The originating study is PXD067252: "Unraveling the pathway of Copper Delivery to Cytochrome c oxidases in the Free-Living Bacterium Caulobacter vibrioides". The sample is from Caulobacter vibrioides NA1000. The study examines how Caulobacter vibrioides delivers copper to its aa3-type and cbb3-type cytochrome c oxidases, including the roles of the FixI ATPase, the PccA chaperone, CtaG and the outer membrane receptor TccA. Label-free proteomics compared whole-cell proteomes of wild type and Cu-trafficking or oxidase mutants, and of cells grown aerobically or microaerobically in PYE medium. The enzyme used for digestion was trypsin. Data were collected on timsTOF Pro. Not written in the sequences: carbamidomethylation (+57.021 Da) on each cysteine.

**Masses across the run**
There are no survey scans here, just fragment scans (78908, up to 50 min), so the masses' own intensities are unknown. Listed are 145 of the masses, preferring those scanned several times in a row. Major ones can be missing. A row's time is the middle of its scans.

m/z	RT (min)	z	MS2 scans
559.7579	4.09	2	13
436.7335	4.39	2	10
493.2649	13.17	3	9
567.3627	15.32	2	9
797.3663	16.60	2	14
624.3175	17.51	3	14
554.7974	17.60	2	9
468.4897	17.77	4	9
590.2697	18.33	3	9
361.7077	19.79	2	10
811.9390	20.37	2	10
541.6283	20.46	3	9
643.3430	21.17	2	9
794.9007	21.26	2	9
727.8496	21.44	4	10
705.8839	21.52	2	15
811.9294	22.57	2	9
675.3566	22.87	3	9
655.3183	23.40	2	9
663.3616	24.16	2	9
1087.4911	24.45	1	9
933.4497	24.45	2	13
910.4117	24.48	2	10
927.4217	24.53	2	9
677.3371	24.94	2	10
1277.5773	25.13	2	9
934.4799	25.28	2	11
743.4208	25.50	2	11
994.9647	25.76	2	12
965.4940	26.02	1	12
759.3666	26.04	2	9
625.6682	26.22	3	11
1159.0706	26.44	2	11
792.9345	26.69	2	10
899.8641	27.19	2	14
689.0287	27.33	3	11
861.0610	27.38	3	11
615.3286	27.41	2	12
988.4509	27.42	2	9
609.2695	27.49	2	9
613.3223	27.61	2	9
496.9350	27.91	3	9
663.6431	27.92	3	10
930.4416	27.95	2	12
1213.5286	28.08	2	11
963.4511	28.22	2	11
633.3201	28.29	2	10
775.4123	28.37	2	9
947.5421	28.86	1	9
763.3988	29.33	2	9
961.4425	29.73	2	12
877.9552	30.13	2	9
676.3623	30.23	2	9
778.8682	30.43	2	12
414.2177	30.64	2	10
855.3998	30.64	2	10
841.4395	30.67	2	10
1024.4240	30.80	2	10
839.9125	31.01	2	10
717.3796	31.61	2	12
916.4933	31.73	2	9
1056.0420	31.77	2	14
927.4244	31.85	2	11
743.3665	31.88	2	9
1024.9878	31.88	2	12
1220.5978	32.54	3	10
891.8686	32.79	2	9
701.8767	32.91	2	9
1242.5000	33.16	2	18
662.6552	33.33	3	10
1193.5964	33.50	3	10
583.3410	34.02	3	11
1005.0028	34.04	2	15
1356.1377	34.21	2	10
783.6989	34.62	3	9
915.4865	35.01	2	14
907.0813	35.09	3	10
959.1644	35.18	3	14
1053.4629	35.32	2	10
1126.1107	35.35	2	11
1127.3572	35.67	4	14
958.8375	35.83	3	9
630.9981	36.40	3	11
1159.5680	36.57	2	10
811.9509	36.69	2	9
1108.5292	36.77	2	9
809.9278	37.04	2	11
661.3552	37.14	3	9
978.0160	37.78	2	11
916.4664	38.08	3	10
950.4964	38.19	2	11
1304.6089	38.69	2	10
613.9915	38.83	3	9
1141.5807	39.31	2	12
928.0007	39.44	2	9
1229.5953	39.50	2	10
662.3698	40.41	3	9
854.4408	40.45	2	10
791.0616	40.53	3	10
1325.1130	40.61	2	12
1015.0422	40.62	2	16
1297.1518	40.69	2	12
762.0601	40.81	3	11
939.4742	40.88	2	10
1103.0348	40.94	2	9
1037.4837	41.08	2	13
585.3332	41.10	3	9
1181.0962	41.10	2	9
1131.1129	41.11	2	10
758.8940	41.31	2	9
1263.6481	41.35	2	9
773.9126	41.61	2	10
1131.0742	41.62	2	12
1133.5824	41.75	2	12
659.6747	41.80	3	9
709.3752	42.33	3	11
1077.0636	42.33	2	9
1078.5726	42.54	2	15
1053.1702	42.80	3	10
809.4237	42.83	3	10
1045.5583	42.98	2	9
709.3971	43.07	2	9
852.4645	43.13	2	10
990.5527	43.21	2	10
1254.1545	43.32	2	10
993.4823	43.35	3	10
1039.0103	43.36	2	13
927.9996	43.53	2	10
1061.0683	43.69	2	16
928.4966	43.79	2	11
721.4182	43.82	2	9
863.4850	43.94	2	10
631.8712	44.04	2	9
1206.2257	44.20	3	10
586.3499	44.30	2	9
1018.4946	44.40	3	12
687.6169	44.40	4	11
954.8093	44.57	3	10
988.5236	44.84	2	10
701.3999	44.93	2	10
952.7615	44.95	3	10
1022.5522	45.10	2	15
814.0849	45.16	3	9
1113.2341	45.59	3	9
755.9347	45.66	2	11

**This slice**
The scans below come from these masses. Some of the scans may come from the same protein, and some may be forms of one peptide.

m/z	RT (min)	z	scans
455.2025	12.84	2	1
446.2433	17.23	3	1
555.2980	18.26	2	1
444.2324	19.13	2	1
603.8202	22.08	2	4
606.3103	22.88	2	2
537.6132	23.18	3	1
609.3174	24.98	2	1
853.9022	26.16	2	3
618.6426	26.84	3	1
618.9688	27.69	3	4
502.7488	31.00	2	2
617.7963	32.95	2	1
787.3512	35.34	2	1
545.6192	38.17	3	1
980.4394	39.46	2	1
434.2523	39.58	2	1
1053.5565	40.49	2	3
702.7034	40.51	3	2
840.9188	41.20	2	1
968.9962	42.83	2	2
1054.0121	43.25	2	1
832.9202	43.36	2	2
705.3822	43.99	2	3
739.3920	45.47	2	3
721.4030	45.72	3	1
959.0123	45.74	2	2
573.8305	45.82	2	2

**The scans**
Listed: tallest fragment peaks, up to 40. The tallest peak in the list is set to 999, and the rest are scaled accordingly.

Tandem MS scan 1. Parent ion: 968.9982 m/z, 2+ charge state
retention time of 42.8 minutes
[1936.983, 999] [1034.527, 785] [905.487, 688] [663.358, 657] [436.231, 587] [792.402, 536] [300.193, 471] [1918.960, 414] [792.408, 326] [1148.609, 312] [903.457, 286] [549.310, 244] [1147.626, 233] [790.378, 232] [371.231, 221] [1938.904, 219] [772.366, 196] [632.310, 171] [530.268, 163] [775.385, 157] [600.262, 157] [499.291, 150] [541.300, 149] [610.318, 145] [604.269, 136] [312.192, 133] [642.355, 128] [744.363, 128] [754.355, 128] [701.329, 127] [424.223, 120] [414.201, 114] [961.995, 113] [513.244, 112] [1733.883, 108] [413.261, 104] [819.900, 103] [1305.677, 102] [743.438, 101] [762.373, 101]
Explained peaks:
300.193 → b3+
371.231 → b4+
436.231 → y3+
513.244 → b5-H2O+
549.310 → y4+
632.310 → b6+
663.358 → y5+
701.329 → b7-H2O+
772.366 → b8-H2O+
775.385 → y6-NH3+
790.378 → b8+
792.402 → y6+
903.457 → b9+
905.487 → y7+
1034.527 → y8+
1147.626 → y9+
1305.677 → y11+
1936.983 → parent+
Call: SVLACTSALELENLNFR
Confidence: secure, 99%
Source protein: PilF-related tetratricopeptide repeat protein (CCNA_02111, A0A0H3C9T5)

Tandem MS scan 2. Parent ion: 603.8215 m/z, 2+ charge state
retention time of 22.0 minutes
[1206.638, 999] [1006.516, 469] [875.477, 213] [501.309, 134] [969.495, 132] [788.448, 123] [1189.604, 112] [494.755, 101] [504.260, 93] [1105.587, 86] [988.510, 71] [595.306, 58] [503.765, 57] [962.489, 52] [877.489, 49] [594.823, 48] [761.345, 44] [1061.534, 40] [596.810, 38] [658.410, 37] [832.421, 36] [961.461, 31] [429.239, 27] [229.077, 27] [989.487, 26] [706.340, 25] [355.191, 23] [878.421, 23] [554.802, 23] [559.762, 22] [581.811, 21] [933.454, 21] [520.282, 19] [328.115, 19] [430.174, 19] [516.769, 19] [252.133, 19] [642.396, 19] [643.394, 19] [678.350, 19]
Explained peaks:
429.239 → y8-H2O++
494.755 → y9-H2O++
501.309 → y5+
503.765 → y9++
594.823 → parent-H2O++
595.306 → parent-NH3++
706.340 → b6+
788.448 → y7+
875.477 → y8+
961.461 → b9+
988.510 → y9-H2O+
989.487 → y9-NH3+
1006.516 → y9+
1105.587 → y10+
1206.638 → parent+
Call: TVMSMRPGTVK
Confidence: secure, 99%
Source protein: 3-polyprenyl-4-hydroxybenzoate decarboxylase (CCNA_00315, A0A0H3C3A6)

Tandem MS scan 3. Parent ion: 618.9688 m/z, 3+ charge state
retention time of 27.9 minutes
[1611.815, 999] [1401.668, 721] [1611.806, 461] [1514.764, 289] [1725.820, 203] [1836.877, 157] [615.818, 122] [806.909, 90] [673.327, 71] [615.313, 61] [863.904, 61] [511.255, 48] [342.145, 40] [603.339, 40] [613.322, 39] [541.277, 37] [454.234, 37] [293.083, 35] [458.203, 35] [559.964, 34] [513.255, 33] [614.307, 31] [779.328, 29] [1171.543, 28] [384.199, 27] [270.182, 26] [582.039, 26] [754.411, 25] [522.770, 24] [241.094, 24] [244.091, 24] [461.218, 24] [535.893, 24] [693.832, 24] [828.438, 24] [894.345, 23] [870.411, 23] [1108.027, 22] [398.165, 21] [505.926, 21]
Explained peaks:
244.091 → b3+
454.234 → b5+
511.255 → b6+
522.770 → y8++
615.313 → y10++
1401.668 → y12+
1514.764 → y13+
1611.806 → y14+
Call: GADPIGN[+0.9840]GQLNREELDR
Confidence: outside chance, 30%
Source protein: Conserved hypothetical cytosolic protein (CCNA_03401, A0A0H3CET9), if the peptide is right

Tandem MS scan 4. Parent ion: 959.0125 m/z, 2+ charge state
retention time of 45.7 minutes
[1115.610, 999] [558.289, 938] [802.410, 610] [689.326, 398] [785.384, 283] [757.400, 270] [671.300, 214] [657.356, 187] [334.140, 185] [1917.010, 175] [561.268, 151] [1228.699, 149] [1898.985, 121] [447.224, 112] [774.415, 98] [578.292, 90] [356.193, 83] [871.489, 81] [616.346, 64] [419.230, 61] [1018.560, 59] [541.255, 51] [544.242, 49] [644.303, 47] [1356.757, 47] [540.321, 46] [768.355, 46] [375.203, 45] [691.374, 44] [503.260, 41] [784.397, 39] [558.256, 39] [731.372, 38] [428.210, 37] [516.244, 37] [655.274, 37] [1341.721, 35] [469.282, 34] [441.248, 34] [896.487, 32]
Explained peaks:
334.140 → b3+
356.193 → int LNQ
375.203 → int FLN
419.230 → a4+
447.224 → b4+
503.260 → int FLNQ
544.242 → b5-NH3+
558.289 → y5+
561.268 → b5+
657.356 → y6+
689.326 → b6+
774.415 → a7+
784.397 → b7-H2O+
785.384 → b7-NH3+
802.410 → b7+
871.489 → y8+
1018.560 → y9+
1115.610 → y10+
1228.699 → y11+
1341.721 → b12-H2O+
1356.757 → y12+
1917.010 → parent+
Call: ADFLNQLPFLTVPDQAK
Confidence: secure, 99%
Source protein: Uncharacterized protein (CCNA_01026, A0A0H3C6A8)

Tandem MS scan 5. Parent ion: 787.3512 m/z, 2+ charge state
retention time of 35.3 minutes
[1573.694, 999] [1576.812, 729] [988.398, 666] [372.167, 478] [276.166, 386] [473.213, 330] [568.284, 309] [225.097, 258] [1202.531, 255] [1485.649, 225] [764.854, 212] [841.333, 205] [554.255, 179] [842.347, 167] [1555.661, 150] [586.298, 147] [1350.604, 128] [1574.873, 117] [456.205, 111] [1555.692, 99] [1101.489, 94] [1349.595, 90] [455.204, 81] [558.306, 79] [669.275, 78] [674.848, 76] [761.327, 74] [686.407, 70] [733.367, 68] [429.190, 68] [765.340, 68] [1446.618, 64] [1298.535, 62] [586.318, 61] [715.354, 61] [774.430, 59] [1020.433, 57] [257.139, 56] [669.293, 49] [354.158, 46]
Explained peaks:
225.097 → b2+
276.166 → y2+
354.158 → b3-H2O+
372.167 → b3+
455.204 → b4-H2O+
473.213 → b4+
554.255 → y4+
558.306 → a5+
568.284 → b5-H2O+
586.298 → b5+
669.275 → y5+
715.354 → b6-H2O+
733.367 → b6+
841.333 → y7+
988.398 → y8+
1020.433 → b9+
1101.489 → y9+
1202.531 → y10+
1298.535 → b11+
1349.595 → y11+
1350.604 → y11+ isotope
1573.694 → parent+
Call: SHFTIFGDDYDTR
Confidence: secure, 99%
Source protein: UDP-glucose 4-epimerase (CCNA_02466, A0A0H3CAI7)

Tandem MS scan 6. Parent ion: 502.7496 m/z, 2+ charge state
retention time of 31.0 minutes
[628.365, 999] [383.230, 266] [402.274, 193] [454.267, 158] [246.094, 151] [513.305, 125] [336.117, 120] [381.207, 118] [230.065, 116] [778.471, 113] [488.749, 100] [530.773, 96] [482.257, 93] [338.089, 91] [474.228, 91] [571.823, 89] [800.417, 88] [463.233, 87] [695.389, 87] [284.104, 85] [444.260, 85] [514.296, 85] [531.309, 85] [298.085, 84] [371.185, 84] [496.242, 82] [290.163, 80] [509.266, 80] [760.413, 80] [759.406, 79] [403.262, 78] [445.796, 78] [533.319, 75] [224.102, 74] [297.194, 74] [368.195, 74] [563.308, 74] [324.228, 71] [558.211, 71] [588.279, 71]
Explained peaks:
246.094 → b2+
402.274 → y4+
482.257 → int PELAA
513.305 → y5-H2O+
514.296 → y5-NH3+
531.309 → y5+
628.365 → y6+
759.406 → y7+
Call: MNMPELAAK
Confidence: secure, 99%
Source protein: Protein FlbA (flbA, P21296)

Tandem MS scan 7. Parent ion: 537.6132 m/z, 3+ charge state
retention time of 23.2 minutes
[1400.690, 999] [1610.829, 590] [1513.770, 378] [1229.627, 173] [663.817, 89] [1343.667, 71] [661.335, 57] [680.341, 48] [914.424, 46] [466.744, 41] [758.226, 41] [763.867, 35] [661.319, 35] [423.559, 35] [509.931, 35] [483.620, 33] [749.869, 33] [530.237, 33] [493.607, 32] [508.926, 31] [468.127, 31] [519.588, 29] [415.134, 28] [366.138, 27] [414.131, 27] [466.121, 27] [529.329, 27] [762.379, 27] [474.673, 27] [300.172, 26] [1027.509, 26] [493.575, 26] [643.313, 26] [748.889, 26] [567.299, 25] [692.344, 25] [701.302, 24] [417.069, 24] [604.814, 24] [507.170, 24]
Explained peaks:
567.299 → b6+
604.814 → b11++
643.313 → y5-H2O+
661.319 → y5+
661.335 → b12++
663.817 → y11-NH3++
692.344 → y12-NH3++
748.889 → y13-NH3++
914.424 → y7-NH3+
1027.509 → y8-NH3+
1229.627 → y10+
1343.667 → y11+
1400.690 → y12+
1513.770 → y13+
1610.829 → parent+
Call: PIGNGQLNREELDR
Confidence: secure, 99%
Source protein: Conserved hypothetical cytosolic protein (CCNA_03401, A0A0H3CET9)

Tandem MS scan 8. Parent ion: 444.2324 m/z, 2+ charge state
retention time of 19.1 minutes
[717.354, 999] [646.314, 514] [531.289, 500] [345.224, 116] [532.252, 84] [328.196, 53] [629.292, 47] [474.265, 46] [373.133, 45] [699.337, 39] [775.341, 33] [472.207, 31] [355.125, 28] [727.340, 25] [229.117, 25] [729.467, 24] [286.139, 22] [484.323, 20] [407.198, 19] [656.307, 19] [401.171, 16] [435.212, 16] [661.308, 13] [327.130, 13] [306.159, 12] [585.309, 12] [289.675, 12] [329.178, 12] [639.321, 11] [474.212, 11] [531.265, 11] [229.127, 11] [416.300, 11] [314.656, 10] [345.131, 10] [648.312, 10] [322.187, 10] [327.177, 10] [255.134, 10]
Explained peaks:
229.117 → int EV
229.127 → y2-NH3+
286.139 → int GEV
314.656 → y6-H2O++
328.196 → y3-NH3+
345.224 → y3+
373.133 → int ADGE
474.265 → y4+
531.289 → y5+
629.292 → y6-NH3+
646.314 → y6+
699.337 → y7-H2O+
717.354 → y7+
Call: GIADGEVAR
Confidence: secure, 99%
Source protein: Conserved hypothetical cytosolic protein (CCNA_03401, A0A0H3CET9)

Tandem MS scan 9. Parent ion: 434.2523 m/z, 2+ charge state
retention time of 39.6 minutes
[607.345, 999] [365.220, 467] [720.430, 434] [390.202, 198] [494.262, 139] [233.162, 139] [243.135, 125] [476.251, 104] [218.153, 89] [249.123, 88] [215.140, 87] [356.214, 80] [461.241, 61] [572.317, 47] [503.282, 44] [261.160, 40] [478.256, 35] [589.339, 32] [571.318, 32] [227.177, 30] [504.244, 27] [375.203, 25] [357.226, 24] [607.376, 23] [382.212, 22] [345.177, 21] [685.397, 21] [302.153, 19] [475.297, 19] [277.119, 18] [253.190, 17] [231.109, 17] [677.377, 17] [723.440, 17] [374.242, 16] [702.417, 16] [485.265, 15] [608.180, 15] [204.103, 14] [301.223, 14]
Explained peaks:
215.140 → int LE-CO
218.153 → y2+
227.177 → int LL
233.162 → a2+
243.135 → int LE
249.123 → int EF-CO
261.160 → b2+
277.119 → int EF
365.220 → y3+
374.242 → b3+
390.202 → int LEF
461.241 → int LEFA
476.251 → y4-H2O+
494.262 → y4+
503.282 → b4+
589.339 → y5-H2O+
607.345 → y5+
702.417 → y6-H2O+
720.430 → y6+
Call: FLLEFAK
Confidence: secure, 99%
Source protein: Cytokinin riboside 5'-monophosphate phosphoribohydrolase (CCNA_00853, A0A0H3C6P1)

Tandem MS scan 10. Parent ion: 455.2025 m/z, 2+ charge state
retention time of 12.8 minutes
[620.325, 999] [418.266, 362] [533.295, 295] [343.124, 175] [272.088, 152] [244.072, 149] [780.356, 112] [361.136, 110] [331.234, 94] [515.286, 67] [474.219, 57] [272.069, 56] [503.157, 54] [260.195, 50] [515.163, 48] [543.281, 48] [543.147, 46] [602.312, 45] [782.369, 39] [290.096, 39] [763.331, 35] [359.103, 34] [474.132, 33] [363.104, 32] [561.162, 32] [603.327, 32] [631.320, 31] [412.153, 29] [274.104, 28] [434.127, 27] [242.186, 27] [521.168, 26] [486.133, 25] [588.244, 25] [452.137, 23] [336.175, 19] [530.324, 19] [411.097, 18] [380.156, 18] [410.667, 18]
Explained peaks:
242.186 → y2-H2O+
260.195 → y2+
272.069 → b2-H2O+
272.088 → int SDS-H2O
274.104 → int DSA
290.096 → int SDS
331.234 → y3+
359.103 → b3-H2O+
361.136 → int SDSA
418.266 → y4+
474.132 → b4-H2O+
515.286 → y5-H2O+
533.295 → y5+
561.162 → b5-H2O+
602.312 → y6-H2O+
620.325 → y6+
763.331 → y7-NH3+
780.356 → y7+
Call: ECSDSALK
Confidence: secure, 99%
Source protein: PilF-related tetratricopeptide repeat protein (CCNA_02111, A0A0H3C9T5)

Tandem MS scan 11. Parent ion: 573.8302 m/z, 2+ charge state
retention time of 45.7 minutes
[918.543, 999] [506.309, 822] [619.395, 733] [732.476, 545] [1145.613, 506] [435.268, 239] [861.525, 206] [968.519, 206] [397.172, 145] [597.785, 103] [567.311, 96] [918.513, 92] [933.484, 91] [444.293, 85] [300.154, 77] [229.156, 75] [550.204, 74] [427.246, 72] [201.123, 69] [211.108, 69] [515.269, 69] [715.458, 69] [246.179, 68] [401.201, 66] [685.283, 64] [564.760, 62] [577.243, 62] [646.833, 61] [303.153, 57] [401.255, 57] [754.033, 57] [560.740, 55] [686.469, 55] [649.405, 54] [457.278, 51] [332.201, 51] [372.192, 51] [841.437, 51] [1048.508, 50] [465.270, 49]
Explained peaks:
201.123 → a2+
211.108 → b2-H2O+
300.154 → int GEL
397.172 → b4-H2O+
435.268 → y3+
506.309 → y4+
619.395 → y5+
715.458 → y6-NH3+
732.476 → y6+
841.437 → b8-H2O+
861.525 → y7+
918.543 → y8+
Call: EVGELLAFLR
Confidence: secure, 99%
Source protein: 3-polyprenyl-4-hydroxybenzoate decarboxylase (CCNA_00315, A0A0H3C3A6)

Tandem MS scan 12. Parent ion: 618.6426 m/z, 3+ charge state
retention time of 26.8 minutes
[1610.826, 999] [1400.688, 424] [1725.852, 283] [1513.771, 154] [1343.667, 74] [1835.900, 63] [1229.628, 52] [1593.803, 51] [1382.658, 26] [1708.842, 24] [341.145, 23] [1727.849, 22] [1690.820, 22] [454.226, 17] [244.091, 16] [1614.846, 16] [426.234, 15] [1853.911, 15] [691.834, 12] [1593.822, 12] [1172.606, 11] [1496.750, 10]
Relative to scan 7, the neutral mass is about 243.09 Da heavier. Recurring here: scan 7's y10+, y11+, y12+ and y13+.
Explained peaks:
244.091 → b3+
341.145 → b4+
426.234 → a5+
454.226 → b5+
1172.606 → y9+
1229.628 → y10+
1343.667 → y11+
1400.688 → y12+
1496.750 → y13-NH3+
1513.771 → y13+
1593.803 → y14-NH3+
1610.826 → y14+
1725.852 → y15+
1853.911 → parent+
Call: GADPIGNGQLNREELDR
Confidence: probable, 90%
Source protein: Conserved hypothetical cytosolic protein (CCNA_03401, A0A0H3CET9)

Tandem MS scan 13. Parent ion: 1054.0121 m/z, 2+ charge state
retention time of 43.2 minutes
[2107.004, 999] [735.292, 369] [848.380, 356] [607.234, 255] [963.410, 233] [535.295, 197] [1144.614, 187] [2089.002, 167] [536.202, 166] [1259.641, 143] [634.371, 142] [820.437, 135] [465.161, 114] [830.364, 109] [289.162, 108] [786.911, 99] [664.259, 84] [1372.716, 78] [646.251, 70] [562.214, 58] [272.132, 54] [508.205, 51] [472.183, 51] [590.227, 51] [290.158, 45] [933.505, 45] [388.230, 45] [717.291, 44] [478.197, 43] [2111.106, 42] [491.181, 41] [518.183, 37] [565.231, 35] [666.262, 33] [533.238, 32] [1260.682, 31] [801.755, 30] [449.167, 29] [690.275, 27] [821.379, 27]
Explained peaks:
272.132 → y2-NH3+
289.162 → y2+
388.230 → y3+
449.167 → int DFDA
465.161 → b4+
508.205 → a5+
518.183 → b5-H2O+
535.295 → y4+
536.202 → b5+
607.234 → b6+
634.371 → y5+
646.251 → b7-H2O+
664.259 → b7+
717.291 → b8-H2O+
735.292 → b8+
820.437 → y7+
830.364 → b9-H2O+
848.380 → b9+
933.505 → y8+
963.410 → b10+
1144.614 → y10+
1259.641 → y11+
1372.716 → y12+
2107.004 → parent+
Call: SDFDAAGAIDPNLGEVFVNR
Confidence: secure, 99%
Source protein: PilF-related tetratricopeptide repeat protein (CCNA_02111, A0A0H3C9T5)

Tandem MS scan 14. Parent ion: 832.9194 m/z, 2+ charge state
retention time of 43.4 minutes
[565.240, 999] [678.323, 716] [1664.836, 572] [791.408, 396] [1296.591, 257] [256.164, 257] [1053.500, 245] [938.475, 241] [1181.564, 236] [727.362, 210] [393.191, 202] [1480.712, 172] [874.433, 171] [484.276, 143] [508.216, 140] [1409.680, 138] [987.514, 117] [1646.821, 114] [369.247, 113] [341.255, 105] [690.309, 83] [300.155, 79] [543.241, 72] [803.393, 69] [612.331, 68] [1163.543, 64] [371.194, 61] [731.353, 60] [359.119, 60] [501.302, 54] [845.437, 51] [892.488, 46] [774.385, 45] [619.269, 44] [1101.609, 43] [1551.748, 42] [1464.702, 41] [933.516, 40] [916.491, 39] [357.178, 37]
Explained peaks:
256.164 → b3+
300.155 → int ALD
341.255 → a4+
357.178 → int LDQ
359.119 → int DQD
369.247 → b4+
371.194 → int AALD
393.191 → y3+
484.276 → b5+
508.216 → y4+
565.240 → y5+
612.331 → b6+
678.323 → y6+
727.362 → b7+
774.385 → y7-NH3+
791.408 → y7+
874.433 → b8+
938.475 → y8+
987.514 → b9+
1053.500 → y9+
1163.543 → y10-H2O+
1181.564 → y10+
1296.591 → y11+
1409.680 → y12+
1480.712 → y13+
1551.748 → y14+
1664.836 → parent+
Call: LAALDQDFLLGDSMR
Confidence: secure, 99%
Source protein: Cytokinin riboside 5'-monophosphate phosphoribohydrolase (CCNA_00853, A0A0H3C6P1)

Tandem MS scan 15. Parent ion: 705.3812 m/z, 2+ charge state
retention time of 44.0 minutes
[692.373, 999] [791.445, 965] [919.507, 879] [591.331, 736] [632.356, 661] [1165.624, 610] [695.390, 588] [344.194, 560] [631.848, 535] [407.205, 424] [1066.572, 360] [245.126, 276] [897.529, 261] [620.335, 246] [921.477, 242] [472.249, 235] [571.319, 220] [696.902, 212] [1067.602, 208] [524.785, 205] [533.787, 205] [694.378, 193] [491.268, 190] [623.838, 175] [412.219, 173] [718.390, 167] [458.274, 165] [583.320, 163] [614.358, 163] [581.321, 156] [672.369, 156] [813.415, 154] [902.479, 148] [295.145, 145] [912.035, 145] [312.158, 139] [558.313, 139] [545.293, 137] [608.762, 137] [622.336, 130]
Explained peaks:
245.126 → b2+
344.194 → b3+
407.205 → y3+
491.268 → b4+
524.785 → y9-H2O++
533.787 → y9++
571.319 → int PVFQV
583.320 → y10++
591.331 → y5+
631.848 → y11++
632.356 → y11++ isotope
672.369 → int PVFQVT
692.373 → y6+
718.390 → b6+
791.445 → y7+
902.479 → y8-NH3+
919.507 → y8+
1066.572 → y9+
1165.624 → y10+
Call: FPVFQVTAITMR
Confidence: secure, 99%
Source protein: 3-polyprenyl-4-hydroxybenzoate decarboxylase (CCNA_00315, A0A0H3C3A6)

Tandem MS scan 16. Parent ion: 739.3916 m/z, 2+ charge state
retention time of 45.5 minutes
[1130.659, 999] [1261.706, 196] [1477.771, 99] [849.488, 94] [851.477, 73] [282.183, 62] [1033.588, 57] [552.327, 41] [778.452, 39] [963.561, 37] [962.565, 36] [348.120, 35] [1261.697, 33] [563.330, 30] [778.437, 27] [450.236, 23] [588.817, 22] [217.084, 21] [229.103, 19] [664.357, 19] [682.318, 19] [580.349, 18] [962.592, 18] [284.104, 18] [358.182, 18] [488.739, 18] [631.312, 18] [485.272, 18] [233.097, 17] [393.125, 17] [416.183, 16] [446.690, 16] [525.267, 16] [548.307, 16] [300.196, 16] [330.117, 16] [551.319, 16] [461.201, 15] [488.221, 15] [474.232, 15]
Explained peaks:
217.084 → b2+
282.183 → int PAL
330.117 → b3-H2O+
348.120 → b3+
551.319 → y5+
580.349 → int PALANL
682.318 → b7-H2O+
778.452 → y7+
849.488 → y8+
962.565 → y9+
963.561 → y9+ isotope
1033.588 → y10+
1130.659 → y11+
1261.697 → y12+
1477.771 → parent+
Call: SEMPALANLFGTVK
Confidence: secure, 99%
Source protein: 3-polyprenyl-4-hydroxybenzoate decarboxylase (CCNA_00315, A0A0H3C3A6)

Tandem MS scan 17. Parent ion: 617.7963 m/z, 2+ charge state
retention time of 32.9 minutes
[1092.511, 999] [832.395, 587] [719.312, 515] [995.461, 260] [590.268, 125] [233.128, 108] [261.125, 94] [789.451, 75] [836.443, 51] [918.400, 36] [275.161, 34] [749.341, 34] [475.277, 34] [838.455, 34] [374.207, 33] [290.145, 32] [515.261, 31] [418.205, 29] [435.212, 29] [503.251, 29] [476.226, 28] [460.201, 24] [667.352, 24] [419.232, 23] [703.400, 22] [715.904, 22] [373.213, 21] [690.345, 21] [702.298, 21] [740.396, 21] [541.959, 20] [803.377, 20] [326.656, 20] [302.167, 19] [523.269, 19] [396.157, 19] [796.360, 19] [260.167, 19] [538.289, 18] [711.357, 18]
Explained peaks:
233.128 → int PY-CO
261.125 → int PY
290.145 → y2+
374.207 → int PYI
476.226 → y3+
503.251 → int PYIE
590.268 → y4+
719.312 → y5+
803.377 → int PYIENW
832.395 → y6+
995.461 → y7+
1092.511 → y8+
Call: AAPYIENWDR
Confidence: secure, 99%
Source protein: Protein FlbA (flbA, P21296)

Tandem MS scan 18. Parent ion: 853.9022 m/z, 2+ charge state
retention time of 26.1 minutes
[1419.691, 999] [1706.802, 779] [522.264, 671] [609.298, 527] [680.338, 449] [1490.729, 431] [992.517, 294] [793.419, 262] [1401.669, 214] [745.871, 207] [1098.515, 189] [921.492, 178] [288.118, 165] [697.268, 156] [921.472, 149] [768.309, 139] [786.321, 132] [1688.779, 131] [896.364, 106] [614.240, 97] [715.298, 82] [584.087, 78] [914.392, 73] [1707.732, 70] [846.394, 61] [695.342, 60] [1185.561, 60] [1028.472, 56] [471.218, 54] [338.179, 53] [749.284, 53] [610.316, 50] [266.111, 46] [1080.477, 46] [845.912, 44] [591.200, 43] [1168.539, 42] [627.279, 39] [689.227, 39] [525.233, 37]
Explained peaks:
288.118 → b3+
338.179 → y2+
522.264 → y4+
609.298 → y5+
614.240 → b6+
680.338 → y6+
697.268 → b7-H2O+
715.298 → b7+
745.871 → y14++
768.309 → b8-H2O+
786.321 → b8+
793.419 → y7+
896.364 → b9-H2O+
914.392 → b9+
921.472 → y8+
992.517 → y9+
1080.477 → b11-H2O+
1098.515 → b11+
1185.561 → b12+
1401.669 → y13-H2O+
1419.691 → y13+
1490.729 → y14+
1706.802 → parent+
Call: TDAPDNTAQLASPSYR
Confidence: secure, 99%
Source protein: Cytokinin riboside 5'-monophosphate phosphoribohydrolase (CCNA_00853, A0A0H3C6P1)

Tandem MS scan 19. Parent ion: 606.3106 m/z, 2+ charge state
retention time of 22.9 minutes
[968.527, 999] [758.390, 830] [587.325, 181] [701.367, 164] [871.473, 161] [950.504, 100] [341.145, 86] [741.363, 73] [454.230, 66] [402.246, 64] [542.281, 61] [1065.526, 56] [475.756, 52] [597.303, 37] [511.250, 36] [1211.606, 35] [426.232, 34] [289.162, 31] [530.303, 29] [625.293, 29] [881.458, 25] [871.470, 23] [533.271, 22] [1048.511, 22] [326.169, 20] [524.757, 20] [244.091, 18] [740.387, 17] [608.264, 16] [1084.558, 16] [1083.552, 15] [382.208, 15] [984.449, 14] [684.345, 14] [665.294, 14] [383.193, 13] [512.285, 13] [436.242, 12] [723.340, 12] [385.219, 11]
Relative to scan 12, the neutral mass is about 642.30 Da lighter. The peaks in common include scan 12's b3+, b4+ and b5+. Moved by the same mass: scan 12's y9+ to 530.303 (y4+ here), y10+ to 587.325 (y5+ here), y11+ to 701.367 (y6+ here), y12+ to 758.390 (y7+ here), y13+ to 871.473 (y8+ here).
Explained peaks:
244.091 → b3+
289.162 → y2+
326.169 → int DPI
341.145 → b4+
382.208 → int PIGN
383.193 → int DPIG
385.219 → y3-NH3+
402.246 → y3+
426.232 → a5+
436.242 → y8++
454.230 → b5+
511.250 → b6+
530.303 → y4+
533.271 → y10-H2O++
542.281 → y10++
587.325 → y5+
597.303 → parent-H2O++
608.264 → b7-NH3+
625.293 → b7+
665.294 → b8-NH3+
684.345 → y6-NH3+
701.367 → y6+
741.363 → y7-NH3+
758.390 → y7+
871.473 → y8+
968.527 → y9+
1083.552 → y10+
1084.558 → y10+ isotope
1211.606 → parent+
Call: GADPIGNGQLNR
Confidence: secure, 99%
Source protein: Conserved hypothetical cytosolic protein (CCNA_03401, A0A0H3CET9)

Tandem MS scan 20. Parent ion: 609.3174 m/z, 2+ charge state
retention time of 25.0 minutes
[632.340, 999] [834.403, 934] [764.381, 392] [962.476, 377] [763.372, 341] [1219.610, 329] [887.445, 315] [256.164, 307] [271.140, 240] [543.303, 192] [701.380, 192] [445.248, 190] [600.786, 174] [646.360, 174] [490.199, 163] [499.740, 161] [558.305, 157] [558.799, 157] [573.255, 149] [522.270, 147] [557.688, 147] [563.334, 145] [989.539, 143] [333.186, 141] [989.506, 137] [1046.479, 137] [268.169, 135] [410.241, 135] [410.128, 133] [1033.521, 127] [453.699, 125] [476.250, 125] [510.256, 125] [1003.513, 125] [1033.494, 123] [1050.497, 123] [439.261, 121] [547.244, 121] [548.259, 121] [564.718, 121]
Explained peaks:
256.164 → b3+
271.140 → int AAQ
476.250 → y4+
632.340 → y6+
763.372 → y7+
834.403 → y8+
962.476 → y9+
1033.521 → y10+
Call: IAAQAMGVATER
Confidence: secure, 99%
Source protein: Cytoplasmic protein (CCNA_03433, A0A0H3CD31)

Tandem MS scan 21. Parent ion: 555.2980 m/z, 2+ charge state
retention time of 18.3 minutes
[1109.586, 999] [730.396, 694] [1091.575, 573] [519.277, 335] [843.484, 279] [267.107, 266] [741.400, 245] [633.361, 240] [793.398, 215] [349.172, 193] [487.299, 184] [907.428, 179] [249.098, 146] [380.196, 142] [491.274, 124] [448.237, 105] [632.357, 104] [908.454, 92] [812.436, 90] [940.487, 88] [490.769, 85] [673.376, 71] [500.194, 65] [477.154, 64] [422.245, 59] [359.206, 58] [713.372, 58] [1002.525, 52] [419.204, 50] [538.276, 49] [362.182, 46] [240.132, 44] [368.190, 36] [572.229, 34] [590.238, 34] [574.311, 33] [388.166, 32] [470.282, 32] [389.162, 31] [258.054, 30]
Explained peaks:
249.098 → b2-H2O+
267.107 → b2+
359.206 → y3+
362.182 → b3-H2O+
380.196 → b3+
419.204 → b4-H2O+
422.245 → y7++
487.299 → y4+
490.769 → y8++
673.376 → y5+
713.372 → y6-NH3+
730.396 → y6+
843.484 → y7+
1109.586 → parent+
Call: EHLGWKPSR
Confidence: secure, 99%
Source protein: UDP-glucose 4-epimerase (CCNA_02466, A0A0H3CAI7)
Probably co-isolated: AENCIAVDSK, 2+, precursor 553.76. Ions: y3+ 349.172, y4+ 448.237, y5+ 519.277, y6+ 632.357

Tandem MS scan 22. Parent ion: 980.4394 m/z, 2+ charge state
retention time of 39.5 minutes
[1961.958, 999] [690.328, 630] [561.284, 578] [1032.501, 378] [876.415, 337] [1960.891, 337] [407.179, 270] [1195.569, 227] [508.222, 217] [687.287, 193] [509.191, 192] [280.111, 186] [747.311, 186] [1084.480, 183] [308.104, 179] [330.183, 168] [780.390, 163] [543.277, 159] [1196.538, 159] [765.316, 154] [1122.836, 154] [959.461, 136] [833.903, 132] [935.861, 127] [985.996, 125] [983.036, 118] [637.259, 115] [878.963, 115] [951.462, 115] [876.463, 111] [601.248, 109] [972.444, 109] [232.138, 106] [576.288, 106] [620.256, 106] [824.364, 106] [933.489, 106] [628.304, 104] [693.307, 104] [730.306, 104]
Explained peaks:
232.138 → y2+
280.111 → a2+
308.104 → b2+
407.179 → b3+
508.222 → b4+
543.277 → y5-H2O+
561.284 → y5+
637.259 → b5+
690.328 → y6+
747.311 → b6-H2O+
765.316 → b6+
876.415 → y7+
1032.501 → y9+
1084.480 → b9+
1195.569 → y10+
Call: CFVTEQYGVWEPTMGR
Confidence: secure, 99%
Source protein: Protein FlbA (flbA, P21296)

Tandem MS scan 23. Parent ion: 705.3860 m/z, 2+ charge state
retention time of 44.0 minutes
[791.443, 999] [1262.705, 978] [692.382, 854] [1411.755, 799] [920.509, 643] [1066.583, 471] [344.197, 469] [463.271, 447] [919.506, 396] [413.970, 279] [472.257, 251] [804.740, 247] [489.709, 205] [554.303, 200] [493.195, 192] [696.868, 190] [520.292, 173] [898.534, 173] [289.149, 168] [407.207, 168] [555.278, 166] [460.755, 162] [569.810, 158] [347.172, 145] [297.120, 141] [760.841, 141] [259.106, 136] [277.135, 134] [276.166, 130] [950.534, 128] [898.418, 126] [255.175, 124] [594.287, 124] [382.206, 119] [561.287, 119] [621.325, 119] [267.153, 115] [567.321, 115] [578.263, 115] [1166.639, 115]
Same precursor as scan 15 and at about the same time. Shared peaks include that scan's b3+, y3+, y6+, y7+, y8+ and y9+.
Explained peaks:
344.197 → b3+
407.207 → y3+
472.257 → int PVFQ
520.292 → y4+
692.382 → y6+
696.868 → parent-NH3++
791.443 → y7+
919.506 → y8+
1066.583 → y9+
1262.705 → y11+
Call: FPVFQVTAITMR
Confidence: secure, 99%
Source protein: 3-polyprenyl-4-hydroxybenzoate decarboxylase (CCNA_00315, A0A0H3C3A6)

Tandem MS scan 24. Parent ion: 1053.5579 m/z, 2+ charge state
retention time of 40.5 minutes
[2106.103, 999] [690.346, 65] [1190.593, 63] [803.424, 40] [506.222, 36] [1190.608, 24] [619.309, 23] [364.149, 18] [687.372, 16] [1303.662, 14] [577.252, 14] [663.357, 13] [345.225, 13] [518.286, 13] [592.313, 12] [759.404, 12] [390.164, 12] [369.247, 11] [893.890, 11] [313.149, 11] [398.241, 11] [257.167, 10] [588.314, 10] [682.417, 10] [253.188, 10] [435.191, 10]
Explained peaks:
345.225 → y3+
364.149 → b3+
369.247 → int ALAL
435.191 → b4+
506.222 → b5+
588.314 → y6+
619.309 → b6+
687.372 → y7+
690.346 → b7+
803.424 → b8+
1190.593 → y12+
1303.662 → y13+
2106.103 → parent+
Call: AYEAALALLPDHGPVAGDLGR
Confidence: secure, 99%
Source protein: Protein FlbA (flbA, P21296)

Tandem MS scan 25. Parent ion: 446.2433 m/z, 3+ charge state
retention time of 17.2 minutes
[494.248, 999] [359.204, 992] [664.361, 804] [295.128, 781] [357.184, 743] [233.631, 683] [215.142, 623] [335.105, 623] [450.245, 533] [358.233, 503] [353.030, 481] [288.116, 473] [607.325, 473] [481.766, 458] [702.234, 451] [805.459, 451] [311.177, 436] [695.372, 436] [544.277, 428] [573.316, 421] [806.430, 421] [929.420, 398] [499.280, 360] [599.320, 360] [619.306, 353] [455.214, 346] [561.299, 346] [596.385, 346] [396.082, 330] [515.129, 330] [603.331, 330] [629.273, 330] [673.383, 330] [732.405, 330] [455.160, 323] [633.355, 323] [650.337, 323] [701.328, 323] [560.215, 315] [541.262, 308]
Against scan 21, this peptide measures about 227.13 Da heavier. Shared peaks include that scan's y3+ and y5+. Moved by the same mass: scan 21's b3+ to 607.325 (b5+ here).
Explained peaks:
357.184 → b3+
359.204 → y3+
481.766 → y8-H2O++
494.248 → b4+
607.325 → b5+
633.355 → y10++
664.361 → b6+
673.383 → y5+
Call: AREHLGWKPSR
Confidence: probable, 90%
Source protein: UDP-glucose 4-epimerase (CCNA_02466, A0A0H3CAI7)

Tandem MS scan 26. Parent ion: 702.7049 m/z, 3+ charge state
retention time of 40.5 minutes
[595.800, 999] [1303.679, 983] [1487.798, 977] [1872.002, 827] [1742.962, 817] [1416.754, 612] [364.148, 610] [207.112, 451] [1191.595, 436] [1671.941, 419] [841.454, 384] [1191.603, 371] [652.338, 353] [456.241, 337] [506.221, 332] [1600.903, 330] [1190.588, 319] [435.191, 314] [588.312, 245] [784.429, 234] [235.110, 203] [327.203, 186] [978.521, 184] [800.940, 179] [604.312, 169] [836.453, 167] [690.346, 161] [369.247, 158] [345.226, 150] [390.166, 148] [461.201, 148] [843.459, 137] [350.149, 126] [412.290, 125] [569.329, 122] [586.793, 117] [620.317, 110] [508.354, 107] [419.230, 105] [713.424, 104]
Same neutral mass as scan 24, in a different charge state and at about the same time. Recurring here: scan 24's b3+, b4+, b5+, b7+, y3+, y6+, y12+ and y13+.
Explained peaks:
207.112 → a2+
235.110 → b2+
327.203 → int AALA
345.226 → y3+
350.149 → int PDH
364.148 → b3+
369.247 → int ALAL
435.191 → b4+
506.221 → b5+
586.793 → y12-H2O++
588.312 → y6+
595.800 → y12++
652.338 → y13++
690.346 → b7+
784.429 → y8+
800.940 → y16++
836.453 → y17++
841.454 → y9+
978.521 → y10+
1190.588 → y12+
1191.595 → y12+ isotope
1303.679 → y13+
1416.754 → y14+
1487.798 → y15+
1600.903 → y16+
1671.941 → y17+
1742.962 → y18+
1872.002 → y19+
Call: AYEAALALLPDHGPVAGDLGR
Confidence: secure, 99%
Source protein: Protein FlbA (flbA, P21296)

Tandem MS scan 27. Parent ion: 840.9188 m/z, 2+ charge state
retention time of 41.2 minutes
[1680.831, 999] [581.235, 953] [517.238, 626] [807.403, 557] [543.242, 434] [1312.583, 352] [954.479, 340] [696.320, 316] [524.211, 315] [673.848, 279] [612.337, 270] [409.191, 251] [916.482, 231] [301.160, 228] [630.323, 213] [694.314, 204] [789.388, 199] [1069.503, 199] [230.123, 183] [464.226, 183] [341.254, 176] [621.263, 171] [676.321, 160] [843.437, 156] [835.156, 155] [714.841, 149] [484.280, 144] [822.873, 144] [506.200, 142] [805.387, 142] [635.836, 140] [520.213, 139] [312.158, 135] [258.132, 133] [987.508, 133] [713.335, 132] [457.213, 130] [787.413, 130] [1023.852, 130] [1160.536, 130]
Compared with scan 14, the neutral mass is about 16.00 Da heavier. The peaks in common include scan 14's b5+, b6+ and b9+. Moved by the same mass: that scan's y3+ to 409.191, y4+ to 524.211, y5+ to 581.235, y6+ to 694.314, y7+ to 807.403.
Explained peaks:
409.191 → y3+
484.280 → b5+
506.200 → y4-H2O+
517.238 → y5-CH4SO+
524.211 → y4+
581.235 → y5+
612.337 → b6+
630.323 → y6-CH4SO+
676.321 → y6-H2O+
694.314 → y6+
713.335 → y12++
789.388 → y7-H2O+
807.403 → y7+
954.479 → y8+
987.508 → b9+
1069.503 → y9+
1312.583 → y11+
1680.831 → parent+
Call: LAALDQDFLLGDSM[+15.9949]R
Confidence: secure, 99%
Source protein: Cytokinin riboside 5'-monophosphate phosphoribohydrolase (CCNA_00853, A0A0H3C6P1)

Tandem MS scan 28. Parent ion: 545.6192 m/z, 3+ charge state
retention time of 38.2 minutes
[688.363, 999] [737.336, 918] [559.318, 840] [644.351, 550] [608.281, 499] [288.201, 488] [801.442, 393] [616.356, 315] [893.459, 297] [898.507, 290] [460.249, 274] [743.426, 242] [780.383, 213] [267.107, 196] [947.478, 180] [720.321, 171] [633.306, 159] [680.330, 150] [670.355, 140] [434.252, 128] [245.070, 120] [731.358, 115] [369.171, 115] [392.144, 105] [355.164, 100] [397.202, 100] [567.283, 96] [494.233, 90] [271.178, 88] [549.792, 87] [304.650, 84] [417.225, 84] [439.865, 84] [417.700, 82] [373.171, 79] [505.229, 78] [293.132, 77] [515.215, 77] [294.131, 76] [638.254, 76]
Explained peaks:
267.107 → b2+
271.178 → y2-NH3+
288.201 → y2+
369.171 → b6++
417.700 → b7++
460.249 → y4+
494.233 → b4+
559.318 → y5+
670.355 → y6-H2O+
688.363 → y6+
720.321 → b6-NH3+
737.336 → b6+
801.442 → y7+
898.507 → y8+
947.478 → b8+
Call: EHVQWGPLEVGDIR
Confidence: probable, 90%
Source protein: UDP-glucose 4-epimerase (CCNA_02466, A0A0H3CAI7)
Probably co-isolated: RPYQVVLFDEIEK, 3+, precursor 545.96. Ions: b3+ 417.225, y5+ 633.306, b5+ 644.351, y7+ 893.459

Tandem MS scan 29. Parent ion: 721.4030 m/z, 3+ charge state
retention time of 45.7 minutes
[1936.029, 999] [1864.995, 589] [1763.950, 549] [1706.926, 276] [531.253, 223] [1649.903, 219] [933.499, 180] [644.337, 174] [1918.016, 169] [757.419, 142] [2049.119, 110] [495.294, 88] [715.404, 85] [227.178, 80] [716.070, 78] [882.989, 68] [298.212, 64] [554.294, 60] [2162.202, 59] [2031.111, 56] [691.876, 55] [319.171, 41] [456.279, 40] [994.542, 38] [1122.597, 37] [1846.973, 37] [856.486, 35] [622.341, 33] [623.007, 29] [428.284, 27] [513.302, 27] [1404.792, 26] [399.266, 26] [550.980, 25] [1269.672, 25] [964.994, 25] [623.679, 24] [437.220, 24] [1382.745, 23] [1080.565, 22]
Explained peaks:
227.178 → b2+
298.212 → b3+
319.171 → y3+
399.266 → b4+
428.284 → a5+
456.279 → b5+
495.294 → b6-H2O+
513.302 → b6+
531.253 → y5+
644.337 → y6+
691.876 → y12++
715.404 → parent-H2O+++
757.419 → y7+
856.486 → y8+
994.542 → b20++
1122.597 → y10+
1269.672 → y11+
1382.745 → y12+
1649.903 → y15+
1706.926 → y16+
1763.950 → y17+
1846.973 → y18-H2O+
1864.995 → y18+
1918.016 → y19-H2O+
1936.029 → y19+
2031.111 → y20-H2O+
2049.119 → y20+
2162.202 → parent+
Call: LLATGGPAVLFEHVLLPDGSR
Confidence: secure, 99%
Source protein: 3-polyprenyl-4-hydroxybenzoate decarboxylase (CCNA_00315, A0A0H3C3A6)

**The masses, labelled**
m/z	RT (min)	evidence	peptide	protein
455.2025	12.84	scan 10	ECSDSALK	PilF-related tetratricopeptide repeat protein (A0A0H3C9T5)
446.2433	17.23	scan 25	AREHLGWKPSR	UDP-glucose 4-epimerase (A0A0H3CAI7)
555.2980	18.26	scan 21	EHLGWKPSR	UDP-glucose 4-epimerase (A0A0H3CAI7)
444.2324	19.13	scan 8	GIADGEVAR	Conserved hypothetical cytosolic protein (A0A0H3CET9)
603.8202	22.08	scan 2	TVMSMRPGTVK	3-polyprenyl-4-hydroxybenzoate decarboxylase (A0A0H3C3A6)
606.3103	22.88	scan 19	GADPIGNGQLNR	Conserved hypothetical cytosolic protein (A0A0H3CET9)
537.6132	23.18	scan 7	PIGNGQLNREELDR	Conserved hypothetical cytosolic protein (A0A0H3CET9)
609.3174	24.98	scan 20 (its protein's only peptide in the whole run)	IAAQAMGVATER	Cytoplasmic protein (A0A0H3CD31) (rests on one peptide)
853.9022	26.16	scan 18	TDAPDNTAQLASPSYR	Cytokinin riboside 5'-monophosphate phosphoribohydrolase (A0A0H3C6P1)
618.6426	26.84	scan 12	GADPIGNGQLNREELDR	Conserved hypothetical cytosolic protein (A0A0H3CET9)
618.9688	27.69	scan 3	GADPIGN[+0.9840]GQLNREELDR (only a guess)	Conserved hypothetical cytosolic protein (A0A0H3CET9), if the peptide is right
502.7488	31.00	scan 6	MNMPELAAK	flbA
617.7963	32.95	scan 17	AAPYIENWDR	flbA
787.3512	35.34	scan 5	SHFTIFGDDYDTR	UDP-glucose 4-epimerase (A0A0H3CAI7)
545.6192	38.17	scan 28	EHVQWGPLEVGDIR	UDP-glucose 4-epimerase (A0A0H3CAI7)
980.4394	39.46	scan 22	CFVTEQYGVWEPTMGR	flbA
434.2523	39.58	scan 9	FLLEFAK	Cytokinin riboside 5'-monophosphate phosphoribohydrolase (A0A0H3C6P1)
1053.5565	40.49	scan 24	AYEAALALLPDHGPVAGDLGR	flbA
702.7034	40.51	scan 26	AYEAALALLPDHGPVAGDLGR	flbA
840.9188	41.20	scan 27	LAALDQDFLLGDSM[+15.9949]R	Cytokinin riboside 5'-monophosphate phosphoribohydrolase (A0A0H3C6P1)
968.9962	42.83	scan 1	SVLACTSALELENLNFR	PilF-related tetratricopeptide repeat protein (A0A0H3C9T5)
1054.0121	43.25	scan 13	SDFDAAGAIDPNLGEVFVNR	PilF-related tetratricopeptide repeat protein (A0A0H3C9T5)
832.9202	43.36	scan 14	LAALDQDFLLGDSMR	Cytokinin riboside 5'-monophosphate phosphoribohydrolase (A0A0H3C6P1)
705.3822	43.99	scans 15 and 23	FPVFQVTAITMR	3-polyprenyl-4-hydroxybenzoate decarboxylase (A0A0H3C3A6)
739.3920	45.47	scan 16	SEMPALANLFGTVK	3-polyprenyl-4-hydroxybenzoate decarboxylase (A0A0H3C3A6)
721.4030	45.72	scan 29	LLATGGPAVLFEHVLLPDGSR	3-polyprenyl-4-hydroxybenzoate decarboxylase (A0A0H3C3A6)
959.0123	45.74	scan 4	ADFLNQLPFLTVPDQAK	Uncharacterized protein (A0A0H3C6A8)
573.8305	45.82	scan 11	EVGELLAFLR	3-polyprenyl-4-hydroxybenzoate decarboxylase (A0A0H3C3A6)

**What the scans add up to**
- Scans 1, 10 and 13: 3 peptides of PilF-related tetratricopeptide repeat protein (CCNA_02111, A0A0H3C9T5). These scans cover residues 34-41, 48-64 and 88-107 of its 184 residues.
- Scans 2, 11, 15, 16, 23 and 29: 5 peptides of 3-polyprenyl-4-hydroxybenzoate decarboxylase (CCNA_00315, A0A0H3C3A6). These scans cover residues 39-73, 94-103, 123-133 and 311-322 of its 509 residues.
- Scans 5, 21, 25 and 28: 4 peptides of UDP-glucose 4-epimerase (CCNA_02466, A0A0H3CAI7). These scans cover residues 40-53, 203-215 and 296-306 of its 327 residues.
- Scans 6, 17, 22, 24 and 26: 4 peptides of Protein FlbA (flbA, P21296). These scans cover residues 113-133, 138-146, 385-394 and 570-585 of its 596 residues.
- Scans 7, 8, 12 and 19: 4 peptides of Conserved hypothetical cytosolic protein (CCNA_03401, A0A0H3CET9). These scans cover residues 38-46 and 50-66 of its 237 residues. Scan 3 may belong here too.
- Scans 9, 14, 18 and 27: 3 peptides of Cytokinin riboside 5'-monophosphate phosphoribohydrolase (CCNA_00853, A0A0H3C6P1). These scans cover residues 2-32 and 36-42 of its 255 residues.